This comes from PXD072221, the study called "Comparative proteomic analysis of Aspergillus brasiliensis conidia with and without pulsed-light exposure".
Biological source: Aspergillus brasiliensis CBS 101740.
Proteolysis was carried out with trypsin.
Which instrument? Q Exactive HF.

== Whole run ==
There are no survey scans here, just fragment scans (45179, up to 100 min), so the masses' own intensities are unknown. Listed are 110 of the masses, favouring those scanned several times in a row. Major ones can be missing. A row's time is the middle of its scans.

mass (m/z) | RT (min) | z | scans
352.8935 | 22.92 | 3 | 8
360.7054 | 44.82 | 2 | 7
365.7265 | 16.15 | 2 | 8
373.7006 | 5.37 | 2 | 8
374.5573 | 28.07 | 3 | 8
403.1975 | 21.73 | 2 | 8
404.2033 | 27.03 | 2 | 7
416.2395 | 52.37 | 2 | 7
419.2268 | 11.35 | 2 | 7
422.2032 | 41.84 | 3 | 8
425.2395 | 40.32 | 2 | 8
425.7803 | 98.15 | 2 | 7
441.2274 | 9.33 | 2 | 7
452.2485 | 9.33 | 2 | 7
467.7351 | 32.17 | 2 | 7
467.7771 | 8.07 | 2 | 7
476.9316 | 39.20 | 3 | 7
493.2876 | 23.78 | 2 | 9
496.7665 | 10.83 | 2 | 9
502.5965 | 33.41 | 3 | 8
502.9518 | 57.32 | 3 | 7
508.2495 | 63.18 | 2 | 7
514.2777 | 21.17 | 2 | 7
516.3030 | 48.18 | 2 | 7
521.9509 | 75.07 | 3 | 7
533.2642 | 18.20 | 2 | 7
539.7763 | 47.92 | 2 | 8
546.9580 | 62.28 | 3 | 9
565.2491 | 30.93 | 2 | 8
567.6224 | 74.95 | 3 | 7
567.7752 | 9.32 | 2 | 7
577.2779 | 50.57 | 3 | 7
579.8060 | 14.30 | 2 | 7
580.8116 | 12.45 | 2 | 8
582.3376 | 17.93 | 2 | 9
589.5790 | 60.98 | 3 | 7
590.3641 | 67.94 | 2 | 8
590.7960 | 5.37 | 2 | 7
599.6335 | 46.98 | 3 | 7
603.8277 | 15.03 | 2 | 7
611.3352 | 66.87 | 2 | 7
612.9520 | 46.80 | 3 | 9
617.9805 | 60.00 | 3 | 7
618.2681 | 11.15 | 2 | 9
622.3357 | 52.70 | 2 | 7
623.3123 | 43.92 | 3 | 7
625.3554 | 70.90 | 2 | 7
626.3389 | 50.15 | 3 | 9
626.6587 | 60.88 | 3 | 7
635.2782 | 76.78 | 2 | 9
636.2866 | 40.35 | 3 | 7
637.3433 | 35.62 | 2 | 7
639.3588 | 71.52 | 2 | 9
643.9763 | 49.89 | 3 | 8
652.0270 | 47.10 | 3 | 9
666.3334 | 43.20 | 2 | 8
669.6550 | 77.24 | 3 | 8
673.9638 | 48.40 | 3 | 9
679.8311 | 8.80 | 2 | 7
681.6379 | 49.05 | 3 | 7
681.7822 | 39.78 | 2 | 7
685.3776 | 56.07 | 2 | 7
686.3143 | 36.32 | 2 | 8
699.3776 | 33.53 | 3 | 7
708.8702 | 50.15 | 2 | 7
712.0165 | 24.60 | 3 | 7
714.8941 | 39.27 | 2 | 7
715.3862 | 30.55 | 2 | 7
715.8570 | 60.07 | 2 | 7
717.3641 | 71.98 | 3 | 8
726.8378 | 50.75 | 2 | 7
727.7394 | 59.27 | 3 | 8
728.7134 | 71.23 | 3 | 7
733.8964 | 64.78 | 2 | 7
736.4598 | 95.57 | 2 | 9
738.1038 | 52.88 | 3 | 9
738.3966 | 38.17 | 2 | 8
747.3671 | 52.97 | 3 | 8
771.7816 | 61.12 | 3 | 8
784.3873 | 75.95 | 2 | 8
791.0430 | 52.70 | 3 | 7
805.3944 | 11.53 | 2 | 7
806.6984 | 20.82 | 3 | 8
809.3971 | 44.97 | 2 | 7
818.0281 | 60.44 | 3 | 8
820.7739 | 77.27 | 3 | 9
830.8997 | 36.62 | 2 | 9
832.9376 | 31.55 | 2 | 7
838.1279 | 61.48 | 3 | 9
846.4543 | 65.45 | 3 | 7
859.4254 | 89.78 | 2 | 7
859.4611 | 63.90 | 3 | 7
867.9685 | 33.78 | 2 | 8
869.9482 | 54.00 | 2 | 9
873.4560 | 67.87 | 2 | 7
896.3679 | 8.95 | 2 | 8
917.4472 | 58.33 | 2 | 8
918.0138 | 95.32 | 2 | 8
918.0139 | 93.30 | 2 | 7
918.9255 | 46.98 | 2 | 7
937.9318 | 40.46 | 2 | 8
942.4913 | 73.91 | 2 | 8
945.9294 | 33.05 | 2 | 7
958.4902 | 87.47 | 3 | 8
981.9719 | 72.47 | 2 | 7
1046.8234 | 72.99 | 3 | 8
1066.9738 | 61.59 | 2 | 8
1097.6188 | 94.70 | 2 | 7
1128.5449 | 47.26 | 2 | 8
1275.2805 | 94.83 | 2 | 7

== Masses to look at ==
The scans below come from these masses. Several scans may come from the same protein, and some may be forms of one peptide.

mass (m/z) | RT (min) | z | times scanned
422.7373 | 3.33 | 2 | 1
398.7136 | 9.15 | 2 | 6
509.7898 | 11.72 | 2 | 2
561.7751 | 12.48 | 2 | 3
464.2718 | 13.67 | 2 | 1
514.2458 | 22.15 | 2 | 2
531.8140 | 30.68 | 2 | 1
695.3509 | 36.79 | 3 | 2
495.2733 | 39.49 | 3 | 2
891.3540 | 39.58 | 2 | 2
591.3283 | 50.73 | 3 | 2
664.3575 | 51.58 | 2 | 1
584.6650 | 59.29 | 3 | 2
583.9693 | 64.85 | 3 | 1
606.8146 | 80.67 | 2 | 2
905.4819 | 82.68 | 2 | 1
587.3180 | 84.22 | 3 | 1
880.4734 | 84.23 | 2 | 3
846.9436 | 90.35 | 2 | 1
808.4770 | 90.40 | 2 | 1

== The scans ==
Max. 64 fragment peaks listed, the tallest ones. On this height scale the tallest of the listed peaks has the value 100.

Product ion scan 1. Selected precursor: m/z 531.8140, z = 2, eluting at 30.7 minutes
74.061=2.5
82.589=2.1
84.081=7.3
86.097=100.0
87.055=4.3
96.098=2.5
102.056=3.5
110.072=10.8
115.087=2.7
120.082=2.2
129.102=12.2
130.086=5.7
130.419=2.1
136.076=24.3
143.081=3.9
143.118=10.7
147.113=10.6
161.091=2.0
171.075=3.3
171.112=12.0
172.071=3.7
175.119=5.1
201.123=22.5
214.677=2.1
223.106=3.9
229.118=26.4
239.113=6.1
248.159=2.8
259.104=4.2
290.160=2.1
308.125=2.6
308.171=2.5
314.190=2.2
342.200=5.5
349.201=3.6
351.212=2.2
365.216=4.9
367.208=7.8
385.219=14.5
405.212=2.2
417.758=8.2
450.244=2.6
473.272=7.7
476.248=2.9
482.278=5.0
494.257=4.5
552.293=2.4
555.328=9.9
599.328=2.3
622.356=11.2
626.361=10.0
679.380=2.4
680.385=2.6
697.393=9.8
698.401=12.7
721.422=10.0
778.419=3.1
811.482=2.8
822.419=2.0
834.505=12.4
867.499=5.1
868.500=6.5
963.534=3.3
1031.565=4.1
Peptide: VELVKEFAK
Match probability: 0.99
Competing matches: none
Peaks accounted for:
* 147.113 = y1
* 365.216 = y3
* 494.257 = y4
* 622.356 = y5
* 721.422 = y6
* 834.505 = y7
* 417.758 = y7^2+
* 963.534 = y8
* 482.278 = y8^2+
* 229.118 = b2
* 342.200 = b3
* 698.401 = b6
* 129.102 = y1-18
* 130.086 = y1-17
* 476.248 = y4-18
* 473.272 = y8-18^2+
* 680.385 = b6-18
* 450.244 = b8-17^2+
* 201.123 = a2
* 405.212 = internal KEF
* 84.081 = imm(K-17)
* 86.097 = imm(L/I)
* 102.056 = imm(E)
* 120.082 = imm(F)
Probably co-isolated: IGNSTSYGLAAGIHTK [z=3] - b2 171.112, y2 248.159, y3 385.219, y6 626.361, y7 697.393, y9 867.499

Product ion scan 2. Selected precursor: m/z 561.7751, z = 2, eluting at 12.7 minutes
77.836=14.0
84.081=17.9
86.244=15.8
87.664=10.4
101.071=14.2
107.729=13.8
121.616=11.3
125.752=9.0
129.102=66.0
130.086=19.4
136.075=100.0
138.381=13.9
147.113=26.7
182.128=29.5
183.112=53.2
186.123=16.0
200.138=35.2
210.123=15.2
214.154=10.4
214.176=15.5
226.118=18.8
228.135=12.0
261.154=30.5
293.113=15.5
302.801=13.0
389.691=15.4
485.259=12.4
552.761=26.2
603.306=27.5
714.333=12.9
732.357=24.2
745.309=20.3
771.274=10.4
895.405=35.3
Peptide: QVYEDQVNK
Match probability: 0.99
Competing matches: none
Peaks accounted for:
* 147.113 = y1
* 261.154 = y2
* 603.306 = y5
* 732.357 = y6
* 895.405 = y7
* 228.135 = b2
* 129.102 = y1-18
* 130.086 = y1-17
* 714.333 = y6-18
* 210.123 = b2-18
* 745.309 = b6-18
* 101.071 = a1
* 200.138 = a2
* 552.761 = precursor-18^2+
* 293.113 = internal YE
* 84.081 = imm(K-17)
* 136.075 = imm(Y)

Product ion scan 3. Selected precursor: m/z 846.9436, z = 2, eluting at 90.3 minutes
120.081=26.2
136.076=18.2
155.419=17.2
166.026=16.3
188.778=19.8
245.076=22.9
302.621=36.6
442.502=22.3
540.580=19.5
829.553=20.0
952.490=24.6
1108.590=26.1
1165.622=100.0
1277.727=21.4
Peptide: EDIGIGGVMSLLWFR
Match probability: 0.90
Competing matches: none
Peaks accounted for:
* 952.490 = y7
* 1108.590 = y9
* 1165.622 = y10
* 245.076 = b2
* 120.081 = imm(F)

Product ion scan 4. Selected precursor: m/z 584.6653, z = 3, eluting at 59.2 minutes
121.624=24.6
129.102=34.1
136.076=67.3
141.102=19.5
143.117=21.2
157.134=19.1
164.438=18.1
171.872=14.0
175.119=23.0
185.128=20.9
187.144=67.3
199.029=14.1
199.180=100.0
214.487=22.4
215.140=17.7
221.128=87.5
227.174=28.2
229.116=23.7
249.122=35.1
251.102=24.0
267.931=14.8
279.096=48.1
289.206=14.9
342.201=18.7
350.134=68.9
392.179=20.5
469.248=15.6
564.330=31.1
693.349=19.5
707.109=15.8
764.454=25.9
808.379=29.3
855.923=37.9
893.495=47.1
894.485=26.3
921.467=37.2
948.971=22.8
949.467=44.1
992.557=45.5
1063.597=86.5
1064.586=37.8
Peptide: LLDYAIAVETVTTSKK
Match probability: 0.90
Competing matches: none
Peaks accounted for:
* 564.330 = y5
* 764.454 = y7
* 893.495 = y8
* 992.557 = y9
* 1063.597 = y10
* 227.174 = b2
* 342.201 = b3
* 129.102 = y1-18
* 199.180 = a2
* 350.134 = internal DYA
* 392.179 = internal LDY
* 136.076 = imm(Y)

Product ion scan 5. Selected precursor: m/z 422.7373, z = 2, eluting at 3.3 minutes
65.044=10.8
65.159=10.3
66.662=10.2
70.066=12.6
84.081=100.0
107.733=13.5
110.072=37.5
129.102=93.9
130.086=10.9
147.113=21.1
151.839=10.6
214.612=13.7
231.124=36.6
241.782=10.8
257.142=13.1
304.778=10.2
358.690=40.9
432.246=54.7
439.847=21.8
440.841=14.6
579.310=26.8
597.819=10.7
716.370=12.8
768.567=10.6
Peptide: KHFPSTK
Match probability: 0.99
Competing matches: none
Peaks accounted for:
* 147.113 = y1
* 432.246 = y4
* 579.310 = y5
* 716.370 = y6
* 358.690 = y6^2+
* 129.102 = y1-18
* 130.086 = y1-17
* 70.066 = imm(P)
* 84.081 = imm(K-17)
* 110.072 = imm(H)

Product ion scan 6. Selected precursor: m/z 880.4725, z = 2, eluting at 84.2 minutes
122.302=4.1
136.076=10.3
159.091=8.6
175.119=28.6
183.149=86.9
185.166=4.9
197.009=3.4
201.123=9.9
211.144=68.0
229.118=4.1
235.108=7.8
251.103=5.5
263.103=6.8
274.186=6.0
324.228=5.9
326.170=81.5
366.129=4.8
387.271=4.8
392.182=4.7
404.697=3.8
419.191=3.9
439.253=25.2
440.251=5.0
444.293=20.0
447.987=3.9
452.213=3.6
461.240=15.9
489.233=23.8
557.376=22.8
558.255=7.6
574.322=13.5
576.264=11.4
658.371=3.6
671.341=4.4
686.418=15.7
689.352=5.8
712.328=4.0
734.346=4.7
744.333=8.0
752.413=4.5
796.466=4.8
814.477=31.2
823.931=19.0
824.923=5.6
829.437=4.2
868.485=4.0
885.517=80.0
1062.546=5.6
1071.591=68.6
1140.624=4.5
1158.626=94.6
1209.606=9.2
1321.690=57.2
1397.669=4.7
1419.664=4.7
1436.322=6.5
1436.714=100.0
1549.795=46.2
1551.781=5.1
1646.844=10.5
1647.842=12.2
Peptide: IPIDYSWAQELGLVR
Match probability: 0.99
Competing matches: none
Peaks accounted for:
* 175.119 = y1
* 274.186 = y2
* 387.271 = y3
* 444.293 = y4
* 557.376 = y5
* 686.418 = y6
* 814.477 = y7
* 885.517 = y8
* 1071.591 = y9
* 1158.626 = y10
* 1321.690 = y11
* 1436.714 = y12
* 1549.795 = y13
* 1646.844 = y14
* 823.931 = y14^2+
* 211.144 = b2
* 324.228 = b3
* 439.253 = b4
* 689.352 = b6
* 796.466 = y7-18
* 868.485 = y8-17
* 1140.624 = y10-18
* 671.341 = b6-18
* 183.149 = a2
* 201.123 = internal ID-28
* 229.118 = internal ID
* 251.103 = internal YS
* 326.170 = internal PID
* 366.129 = internal DYS
* 392.182 = internal IDY
* 489.233 = internal PIDY
* 576.264 = internal PIDYS
* 136.076 = imm(Y)
* 159.091 = imm(W)
* 1647.842 = y14 13C

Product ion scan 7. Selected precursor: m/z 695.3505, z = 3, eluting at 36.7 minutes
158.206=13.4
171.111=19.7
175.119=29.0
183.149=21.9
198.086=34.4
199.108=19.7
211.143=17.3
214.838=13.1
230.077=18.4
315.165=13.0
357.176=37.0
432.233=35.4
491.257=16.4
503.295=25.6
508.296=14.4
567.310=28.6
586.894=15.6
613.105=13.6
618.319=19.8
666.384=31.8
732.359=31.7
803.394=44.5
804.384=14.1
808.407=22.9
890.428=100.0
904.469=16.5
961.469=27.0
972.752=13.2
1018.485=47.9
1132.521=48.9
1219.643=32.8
Peptide: PTSAPLVNTANGASANDNITR
Match probability: 0.99
Competing matches: none
Peaks accounted for:
* 175.119 = y1
* 503.295 = y4
* 618.319 = y5
* 732.359 = y6
* 803.394 = y7
* 890.428 = y8
* 961.469 = y9
* 1018.485 = y10
* 1132.521 = y11
* 199.108 = b2
* 357.176 = b4
* 567.310 = b6
* 666.384 = b7
* 171.111 = a2
* 183.149 = internal PL-28
* 211.143 = internal PL
* 230.077 = internal ND
* 315.165 = internal VNT

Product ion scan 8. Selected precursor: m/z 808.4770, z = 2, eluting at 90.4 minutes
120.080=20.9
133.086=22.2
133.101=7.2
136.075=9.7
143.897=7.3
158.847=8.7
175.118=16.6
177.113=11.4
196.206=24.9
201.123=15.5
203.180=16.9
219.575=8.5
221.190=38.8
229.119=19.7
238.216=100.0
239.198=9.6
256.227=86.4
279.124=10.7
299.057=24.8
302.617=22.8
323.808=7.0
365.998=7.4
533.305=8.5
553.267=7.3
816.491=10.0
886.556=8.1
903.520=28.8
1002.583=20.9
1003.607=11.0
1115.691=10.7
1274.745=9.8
Peptide: DLISALVSGLLTIGSR selected as M+1
Match probability: 0.90
Competing matches: none
Peaks accounted for:
* 175.118 = y1
* 533.305 = y5
* 816.491 = y8
* 903.520 = y9
* 1002.583 = y10
* 1115.691 = y11
* 229.119 = b2
* 201.123 = a2

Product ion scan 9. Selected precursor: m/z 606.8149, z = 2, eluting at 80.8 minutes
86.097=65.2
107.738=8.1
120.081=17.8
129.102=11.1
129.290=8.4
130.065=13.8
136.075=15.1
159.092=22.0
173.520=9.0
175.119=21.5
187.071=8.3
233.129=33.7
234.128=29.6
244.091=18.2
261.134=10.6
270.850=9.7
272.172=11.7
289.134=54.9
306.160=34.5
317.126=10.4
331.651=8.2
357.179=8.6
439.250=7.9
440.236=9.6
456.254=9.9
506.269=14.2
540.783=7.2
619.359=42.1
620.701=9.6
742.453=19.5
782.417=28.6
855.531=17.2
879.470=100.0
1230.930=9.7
Peptide: WFPYLSFPR
Match probability: 0.99
Competing matches: none
Peaks accounted for:
* 175.119 = y1
* 272.172 = y2
* 506.269 = y4
* 619.359 = y5
* 782.417 = y6
* 879.470 = y7
* 440.236 = y7^2+
* 306.160 = a2
* 86.097 = imm(L/I)
* 120.081 = imm(F)
* 136.075 = imm(Y)
* 159.092 = imm(W)

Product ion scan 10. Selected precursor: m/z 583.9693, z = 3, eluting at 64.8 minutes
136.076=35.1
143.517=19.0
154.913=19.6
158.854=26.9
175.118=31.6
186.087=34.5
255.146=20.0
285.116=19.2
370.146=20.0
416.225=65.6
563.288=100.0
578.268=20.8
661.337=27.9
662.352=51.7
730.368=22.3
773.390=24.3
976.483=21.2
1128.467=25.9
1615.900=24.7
Peptide: QQYQLLGQEVFGSPR
Match probability: 0.90
Competing matches: none
Peaks accounted for:
* 175.118 = y1
* 416.225 = y4
* 563.288 = y5
* 662.352 = y6
* 976.483 = y9
* 661.337 = b5
* 255.146 = y2-17
* 773.390 = y7-18
* 186.087 = internal GQ
* 136.076 = imm(Y)

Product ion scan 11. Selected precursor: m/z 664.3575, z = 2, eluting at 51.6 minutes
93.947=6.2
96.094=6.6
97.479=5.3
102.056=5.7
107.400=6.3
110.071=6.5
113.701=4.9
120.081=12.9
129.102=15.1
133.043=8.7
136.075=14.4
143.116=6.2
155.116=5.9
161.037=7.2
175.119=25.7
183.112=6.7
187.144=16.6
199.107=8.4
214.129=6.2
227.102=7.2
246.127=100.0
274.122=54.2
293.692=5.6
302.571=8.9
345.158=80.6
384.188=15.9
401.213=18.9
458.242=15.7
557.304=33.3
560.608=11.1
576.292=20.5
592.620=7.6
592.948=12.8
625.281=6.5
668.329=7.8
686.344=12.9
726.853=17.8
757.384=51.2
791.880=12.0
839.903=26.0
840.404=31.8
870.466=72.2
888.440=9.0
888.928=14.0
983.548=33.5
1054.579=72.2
Peptide: C[Carbamidomethyl]IAIIAEGVPER
Match probability: 0.99
Competing matches: none
Peaks accounted for:
* 175.119 = y1
* 401.213 = y3
* 557.304 = y5
* 686.344 = y6
* 757.384 = y7
* 870.466 = y8
* 983.548 = y9
* 1054.579 = y10
* 274.122 = b2
* 345.158 = b3
* 458.242 = b4
* 384.188 = y3-17
* 668.329 = y6-18
* 133.043 = a1
* 246.127 = a2
* 199.107 = internal PE-28
* 227.102 = internal PE
* 102.056 = imm(E)

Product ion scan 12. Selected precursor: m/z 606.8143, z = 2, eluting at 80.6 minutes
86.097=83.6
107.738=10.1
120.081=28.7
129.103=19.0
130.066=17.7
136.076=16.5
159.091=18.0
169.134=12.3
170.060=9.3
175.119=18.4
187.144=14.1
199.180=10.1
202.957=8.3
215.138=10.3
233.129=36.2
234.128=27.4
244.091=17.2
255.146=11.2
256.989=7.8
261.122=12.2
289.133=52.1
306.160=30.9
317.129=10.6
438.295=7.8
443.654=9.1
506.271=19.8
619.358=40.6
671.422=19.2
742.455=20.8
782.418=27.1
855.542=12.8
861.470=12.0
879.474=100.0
The same precursor as scan 9 and at about the same time. The peaks in common include that scan's y1, y4, y5, y6 and y7.
Peptide: WFPYLSFPR
Match probability: 0.99
Competing matches: none
Peaks accounted for:
* 175.119 = y1
* 506.271 = y4
* 619.358 = y5
* 782.418 = y6
* 879.474 = y7
* 255.146 = y2-17
* 861.470 = y7-18
* 306.160 = a2
* 233.129 = internal PY-28
* 261.122 = internal PY
* 86.097 = imm(L/I)
* 120.081 = imm(F)
* 136.076 = imm(Y)
* 159.091 = imm(W)

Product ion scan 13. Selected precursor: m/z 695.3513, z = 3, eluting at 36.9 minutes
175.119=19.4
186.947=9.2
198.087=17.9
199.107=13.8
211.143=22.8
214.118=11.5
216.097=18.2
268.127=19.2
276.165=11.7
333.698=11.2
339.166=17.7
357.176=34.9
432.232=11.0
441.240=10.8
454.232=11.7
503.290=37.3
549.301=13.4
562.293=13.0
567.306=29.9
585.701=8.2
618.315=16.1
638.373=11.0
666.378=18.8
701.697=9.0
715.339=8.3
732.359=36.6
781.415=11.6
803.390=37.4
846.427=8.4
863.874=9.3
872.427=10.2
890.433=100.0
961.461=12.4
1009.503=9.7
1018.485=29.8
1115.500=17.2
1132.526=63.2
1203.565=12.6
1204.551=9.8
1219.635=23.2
Same precursor as scan 7 and at about the same time. Shared peaks include that scan's y4, y5, y6, y7, y8, y9, y10 and y11.
Peptide: PTSAPLVNTANGASANDNITR
Match probability: 0.99
Competing matches: none
Peaks accounted for:
* 175.119 = y1
* 276.165 = y2
* 503.290 = y4
* 618.315 = y5
* 732.359 = y6
* 803.390 = y7
* 890.433 = y8
* 961.461 = y9
* 1018.485 = y10
* 1132.526 = y11
* 1203.565 = y12
* 199.107 = b2
* 357.176 = b4
* 454.232 = b5
* 567.306 = b6
* 666.378 = b7
* 715.339 = y6-17
* 872.427 = y8-18
* 1115.500 = y11-17
* 268.127 = b3-18
* 339.166 = b4-18
* 549.301 = b6-18
* 198.087 = internal NT-18
* 211.143 = internal PL
* 214.118 = internal VN
* 216.097 = internal NT

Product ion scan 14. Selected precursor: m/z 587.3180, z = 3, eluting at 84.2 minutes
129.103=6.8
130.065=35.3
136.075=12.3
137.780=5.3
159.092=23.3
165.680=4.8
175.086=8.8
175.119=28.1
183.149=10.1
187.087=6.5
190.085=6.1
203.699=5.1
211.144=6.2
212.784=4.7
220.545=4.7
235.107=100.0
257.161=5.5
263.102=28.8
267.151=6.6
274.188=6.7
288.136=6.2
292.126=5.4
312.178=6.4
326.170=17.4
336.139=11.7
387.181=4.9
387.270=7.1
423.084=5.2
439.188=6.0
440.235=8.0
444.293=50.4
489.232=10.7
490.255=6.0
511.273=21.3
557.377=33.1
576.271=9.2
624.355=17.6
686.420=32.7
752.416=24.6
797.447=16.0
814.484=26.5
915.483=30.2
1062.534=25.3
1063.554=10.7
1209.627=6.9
Same neutral mass as scan 6, in a different charge state and at about the same time. Shared peaks include that scan's b2, y1, y2, y3, y4, y5, y6 and y7.
Peptide: IPIDYSWAQELGLVR
Match probability: 0.99
Competing matches: none
Peaks accounted for:
* 175.119 = y1
* 274.188 = y2
* 387.270 = y3
* 444.293 = y4
* 557.377 = y5
* 686.420 = y6
* 814.484 = y7
* 211.144 = b2
* 257.161 = y2-17
* 797.447 = y7-17
* 183.149 = a2
* 326.170 = internal PID
* 489.232 = internal PIDY
* 136.075 = imm(Y)
* 159.092 = imm(W)
Probably co-isolated: DFVGMFFYQIAQHR [z=3] - b2 263.102, y2 312.178, y3 440.235, y4 511.273, y5 624.355, y6 752.416, y7 915.483

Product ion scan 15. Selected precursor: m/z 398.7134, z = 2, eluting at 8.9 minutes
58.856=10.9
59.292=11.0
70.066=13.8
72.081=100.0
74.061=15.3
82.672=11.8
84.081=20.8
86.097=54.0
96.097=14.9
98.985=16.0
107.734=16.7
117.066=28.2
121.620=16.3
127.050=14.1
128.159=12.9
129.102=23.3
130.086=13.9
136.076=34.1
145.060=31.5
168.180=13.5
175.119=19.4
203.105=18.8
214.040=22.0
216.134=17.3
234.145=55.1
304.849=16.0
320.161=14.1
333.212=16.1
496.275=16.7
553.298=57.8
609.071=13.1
Peptide: GSVGYVSK
Match probability: 0.99
Competing matches: none
Peaks accounted for:
* 234.145 = y2
* 333.212 = y3
* 496.275 = y4
* 553.298 = y5
* 145.060 = b2
* 129.102 = y1-18
* 130.086 = y1-17
* 127.050 = b2-18
* 117.066 = a2
* 216.134 = a3
* 320.161 = internal VGY
* 72.081 = imm(V)
* 84.081 = imm(K-17)
* 136.076 = imm(Y)

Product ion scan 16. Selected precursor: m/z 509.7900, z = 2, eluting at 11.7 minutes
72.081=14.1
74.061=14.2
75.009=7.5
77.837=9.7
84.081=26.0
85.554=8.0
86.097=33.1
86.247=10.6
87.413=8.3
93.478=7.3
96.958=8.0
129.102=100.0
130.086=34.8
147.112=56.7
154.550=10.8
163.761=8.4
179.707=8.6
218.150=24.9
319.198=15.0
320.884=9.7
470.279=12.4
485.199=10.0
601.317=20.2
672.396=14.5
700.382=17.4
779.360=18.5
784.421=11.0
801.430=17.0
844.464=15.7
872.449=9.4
Peptide: AREIMVTAK
Match probability: 0.99
Competing matches: none
Peaks accounted for:
* 147.112 = y1
* 218.150 = y2
* 319.198 = y3
* 470.279 = b4
* 601.317 = b5
* 700.382 = b6
* 801.430 = b7
* 129.102 = y1-18
* 130.086 = y1-17
* 72.081 = imm(V)
* 74.061 = imm(T)
* 84.081 = imm(K-17)
* 86.097 = imm(L/I)

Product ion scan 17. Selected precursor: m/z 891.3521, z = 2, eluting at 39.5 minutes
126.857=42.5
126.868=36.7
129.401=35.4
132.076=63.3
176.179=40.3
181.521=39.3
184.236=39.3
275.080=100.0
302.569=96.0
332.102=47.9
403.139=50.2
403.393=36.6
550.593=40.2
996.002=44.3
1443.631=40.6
Peptide: NC[Carbamidomethyl]GAFSSEEVEDYM[Oxidation]K
Match probability: 0.60
Competing matches: none
Peaks accounted for:
* 275.080 = b2
* 332.102 = b3
* 403.139 = b4
* 1443.631 = y13-64

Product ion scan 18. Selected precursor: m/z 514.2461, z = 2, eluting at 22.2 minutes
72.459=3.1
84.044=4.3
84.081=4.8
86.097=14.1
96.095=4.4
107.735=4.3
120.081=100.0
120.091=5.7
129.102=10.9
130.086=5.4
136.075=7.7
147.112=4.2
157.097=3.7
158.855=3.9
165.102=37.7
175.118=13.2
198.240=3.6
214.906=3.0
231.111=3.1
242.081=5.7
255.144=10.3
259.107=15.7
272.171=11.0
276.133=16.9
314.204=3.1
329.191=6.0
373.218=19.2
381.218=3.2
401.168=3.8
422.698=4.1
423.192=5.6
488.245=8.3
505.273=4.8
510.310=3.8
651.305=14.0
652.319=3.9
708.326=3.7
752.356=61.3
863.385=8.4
Peptide: FQTYDTPR
Match probability: 0.99
Competing matches: none
Peaks accounted for:
* 175.118 = y1
* 272.171 = y2
* 373.218 = y3
* 488.245 = y4
* 651.305 = y5
* 752.356 = y6
* 276.133 = b2
* 255.144 = y2-17
* 863.385 = y7-17
* 259.107 = b2-17
* 84.044 = imm(Q-17)
* 120.081 = imm(F)
* 136.075 = imm(Y)

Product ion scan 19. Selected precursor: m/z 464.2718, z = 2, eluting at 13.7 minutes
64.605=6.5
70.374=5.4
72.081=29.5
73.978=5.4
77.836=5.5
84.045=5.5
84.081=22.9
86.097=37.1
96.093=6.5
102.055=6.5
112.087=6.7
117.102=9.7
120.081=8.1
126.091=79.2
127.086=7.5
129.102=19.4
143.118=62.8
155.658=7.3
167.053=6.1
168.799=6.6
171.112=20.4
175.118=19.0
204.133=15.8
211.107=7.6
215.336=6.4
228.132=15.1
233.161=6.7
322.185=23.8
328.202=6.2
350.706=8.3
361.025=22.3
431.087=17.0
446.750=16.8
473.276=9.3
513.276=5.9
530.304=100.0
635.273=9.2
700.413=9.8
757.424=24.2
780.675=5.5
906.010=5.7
Peptide: AVGAGVGVAAR
Match probability: 0.85
Competing matches: none
Peaks accounted for:
* 175.118 = y1
* 473.276 = y5
* 700.413 = y8
* 350.706 = y8^2+
* 757.424 = y9
* 171.112 = b2
* 228.132 = b3
* 143.118 = a2
* 72.081 = imm(V)
* 112.087 = imm(R-17)

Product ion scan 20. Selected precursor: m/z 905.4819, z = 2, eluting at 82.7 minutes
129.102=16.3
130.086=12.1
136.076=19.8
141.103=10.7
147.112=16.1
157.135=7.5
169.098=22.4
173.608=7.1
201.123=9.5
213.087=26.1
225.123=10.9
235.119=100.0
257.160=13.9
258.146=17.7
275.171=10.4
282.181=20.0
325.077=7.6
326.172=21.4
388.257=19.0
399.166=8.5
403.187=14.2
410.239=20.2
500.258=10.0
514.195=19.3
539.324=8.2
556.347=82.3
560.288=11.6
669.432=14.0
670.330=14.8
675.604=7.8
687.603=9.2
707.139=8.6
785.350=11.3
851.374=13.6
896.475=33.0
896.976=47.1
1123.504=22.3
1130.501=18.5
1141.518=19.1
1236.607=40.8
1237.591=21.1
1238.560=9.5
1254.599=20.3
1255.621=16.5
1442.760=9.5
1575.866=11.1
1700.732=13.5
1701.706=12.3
Peptide: HPWDDITYLLPALQK
Match probability: 0.90
Competing matches: none
Peaks accounted for:
* 147.112 = y1
* 275.171 = y2
* 388.257 = y3
* 556.347 = y5
* 669.432 = y6
* 1575.866 = y13
* 235.119 = b2
* 1141.518 = b9
* 1254.599 = b10
* 129.102 = y1-18
* 130.086 = y1-17
* 257.160 = y2-18
* 258.146 = y2-17
* 539.324 = y5-17
* 403.187 = b3-18
* 1123.504 = b9-18
* 1236.607 = b10-18
* 896.475 = precursor-18^2+
* 896.976 = precursor-17^2+
* 141.103 = internal PA-28
* 169.098 = internal PA
* 282.181 = internal LPA
* 399.166 = internal PWD
* 410.239 = internal PALQ
* 514.195 = internal PWDD
* 136.076 = imm(Y)

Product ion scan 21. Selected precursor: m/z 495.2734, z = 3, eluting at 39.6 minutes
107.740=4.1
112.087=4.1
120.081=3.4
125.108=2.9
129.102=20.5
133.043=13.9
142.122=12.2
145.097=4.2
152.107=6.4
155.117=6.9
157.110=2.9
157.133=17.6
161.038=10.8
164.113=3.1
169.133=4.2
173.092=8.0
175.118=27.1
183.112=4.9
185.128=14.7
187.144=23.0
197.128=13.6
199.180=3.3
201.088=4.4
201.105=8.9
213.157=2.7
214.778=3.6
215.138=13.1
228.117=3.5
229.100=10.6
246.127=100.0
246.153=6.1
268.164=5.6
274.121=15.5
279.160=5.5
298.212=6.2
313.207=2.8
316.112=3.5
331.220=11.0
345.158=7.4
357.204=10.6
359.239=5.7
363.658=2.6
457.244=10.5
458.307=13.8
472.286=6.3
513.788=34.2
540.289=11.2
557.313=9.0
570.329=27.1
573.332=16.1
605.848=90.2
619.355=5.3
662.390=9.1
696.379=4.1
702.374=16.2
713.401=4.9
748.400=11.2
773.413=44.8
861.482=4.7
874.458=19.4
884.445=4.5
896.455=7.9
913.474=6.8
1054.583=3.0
Relative to scan 11, the neutral mass is about 156.10 Da heavier. The peaks in common include scan 11's b2, b3 and y1. Moved by the same mass: that scan's y3 to 557.313 (y4 here), y5 to 713.401 (y6 here), y7 to 913.474 (y8 here).
Peptide: C[Carbamidomethyl]IAIIAEGVPERR
Match probability: 0.99
Competing matches: none
Peaks accounted for:
* 175.118 = y1
* 331.220 = y2
* 557.313 = y4
* 279.160 = y4^2+
* 713.401 = y6
* 357.204 = y6^2+
* 913.474 = y8
* 457.244 = y8^2+
* 513.788 = y9^2+
* 570.329 = y10^2+
* 605.848 = y11^2+
* 662.390 = y12^2+
* 274.121 = b2
* 345.158 = b3
* 157.110 = y1-18
* 313.207 = y2-18
* 540.289 = y4-17
* 696.379 = y6-17
* 896.455 = y8-17
* 133.043 = a1
* 246.127 = a2
* 157.133 = internal IA-28
* 169.133 = internal VP-28
* 173.092 = internal AE-28
* 185.128 = internal IA
* 197.128 = internal VP
* 201.088 = internal AE
* 298.212 = internal IAI
* 112.087 = imm(R-17)
Probably co-isolated: LTAEDVIAR [z=2] - b2 215.138, y2 246.153, y3 359.239, y4 458.307, y5 573.332, y6 702.374, y7 773.413, y8 874.458

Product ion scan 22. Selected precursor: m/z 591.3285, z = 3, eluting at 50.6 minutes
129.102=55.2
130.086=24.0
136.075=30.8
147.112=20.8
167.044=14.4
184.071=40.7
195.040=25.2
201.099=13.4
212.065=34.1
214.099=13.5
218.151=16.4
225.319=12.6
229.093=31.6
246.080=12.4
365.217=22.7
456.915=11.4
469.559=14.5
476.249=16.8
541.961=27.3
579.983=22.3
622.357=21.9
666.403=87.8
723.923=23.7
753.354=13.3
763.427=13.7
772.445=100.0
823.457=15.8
Against scan 1, this peptide measures about 709.35 Da heavier. Recurring here: scan 1's y1, y3 and y5. Moved by the same mass, divided by the ion's charge: scan 1's y7^2+ to 772.445 (y13^2+ here).
Peptide: NNPDLRVELVKEFAK
Match probability: 0.99
Competing matches: none
Peaks accounted for:
* 147.112 = y1
* 218.151 = y2
* 365.217 = y3
* 622.357 = y5
* 666.403 = y11^2+
* 723.923 = y12^2+
* 772.445 = y13^2+
* 229.093 = b2
* 129.102 = y1-18
* 130.086 = y1-17
* 476.249 = y4-18
* 212.065 = b2-17
* 201.099 = a2

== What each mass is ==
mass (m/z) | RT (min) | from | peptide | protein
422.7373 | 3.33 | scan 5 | KHFPSTK | ATP citrate synthase (A0A1L9V0Q9)
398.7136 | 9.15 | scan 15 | GSVGYVSK | ATP citrate synthase (A0A1L9V0Q9)
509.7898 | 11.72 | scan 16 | AREIMVTAK | ATP citrate synthase (A0A1L9V0Q9)
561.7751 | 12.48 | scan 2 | QVYEDQVNK | ATP citrate synthase (A0A1L9V0Q9)
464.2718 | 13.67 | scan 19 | AVGAGVGVAAR | Uncharacterized protein (A0A1L9V159)
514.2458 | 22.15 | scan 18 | FQTYDTPR | PNPLA domain-containing protein (A0A1L9UKX2)
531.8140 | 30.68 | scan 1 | VELVKEFAK | ATP citrate synthase (A0A1L9V0Q9)
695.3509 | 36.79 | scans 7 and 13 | PTSAPLVNTANGASANDNITR | ATP citrate synthase (A0A1L9V0Q9)
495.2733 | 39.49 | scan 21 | C[Carbamidomethyl]IAIIAEGVPERR | ATP citrate synthase (A0A1L9V0Q9)
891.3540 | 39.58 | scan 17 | NC[Carbamidomethyl]GAFSSEEVEDYM[Oxidation]K (uncertain) | ATP citrate synthase (A0A1L9V0Q9), if the peptide is right
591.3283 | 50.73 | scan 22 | NNPDLRVELVKEFAK | ATP citrate synthase (A0A1L9V0Q9)
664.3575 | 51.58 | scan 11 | C[Carbamidomethyl]IAIIAEGVPER | ATP citrate synthase (A0A1L9V0Q9)
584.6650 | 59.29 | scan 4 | LLDYAIAVETVTTSKK | ATP citrate synthase (A0A1L9V0Q9)
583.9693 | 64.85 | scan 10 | QQYQLLGQEVFGSPR | PNPLA domain-containing protein (A0A1L9UKX2)
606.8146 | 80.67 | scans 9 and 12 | WFPYLSFPR | PNPLA domain-containing protein (A0A1L9UKX2)
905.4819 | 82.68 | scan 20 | HPWDDITYLLPALQK | ATP citrate synthase (A0A1L9V0Q9)
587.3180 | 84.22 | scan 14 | IPIDYSWAQELGLVR | ATP citrate synthase (A0A1L9V0Q9)
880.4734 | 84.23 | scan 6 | IPIDYSWAQELGLVR | ATP citrate synthase (A0A1L9V0Q9)
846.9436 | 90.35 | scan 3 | EDIGIGGVMSLLWFR | ATP citrate synthase (A0A1L9V0Q9)
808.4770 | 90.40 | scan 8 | DLISALVSGLLTIGSR selected as M+1 | ATP citrate synthase (A0A1L9V0Q9)

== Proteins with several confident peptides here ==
- Scans 1, 2, 3, 4, 5, 6, 7, 8, 11, 13, 14, 15, 16, 20, 21 and 22: 14 peptides of ATP citrate synthase (ASPBRDRAFT_113236, A0A1L9V0Q9). These scans cover residues 2-22, 138-159, 200-207, 344-352, 366-380, 410-424, 464-479, 526-563 and 631-645 of its 656 residues. Scan 17 may belong here too.
- Scans 9, 10, 12 and 18: 3 peptides of PNPLA domain-containing protein (ASPBRDRAFT_675270, A0A1L9UKX2). These scans cover residues 119-142 and 213-220 of its 480 residues.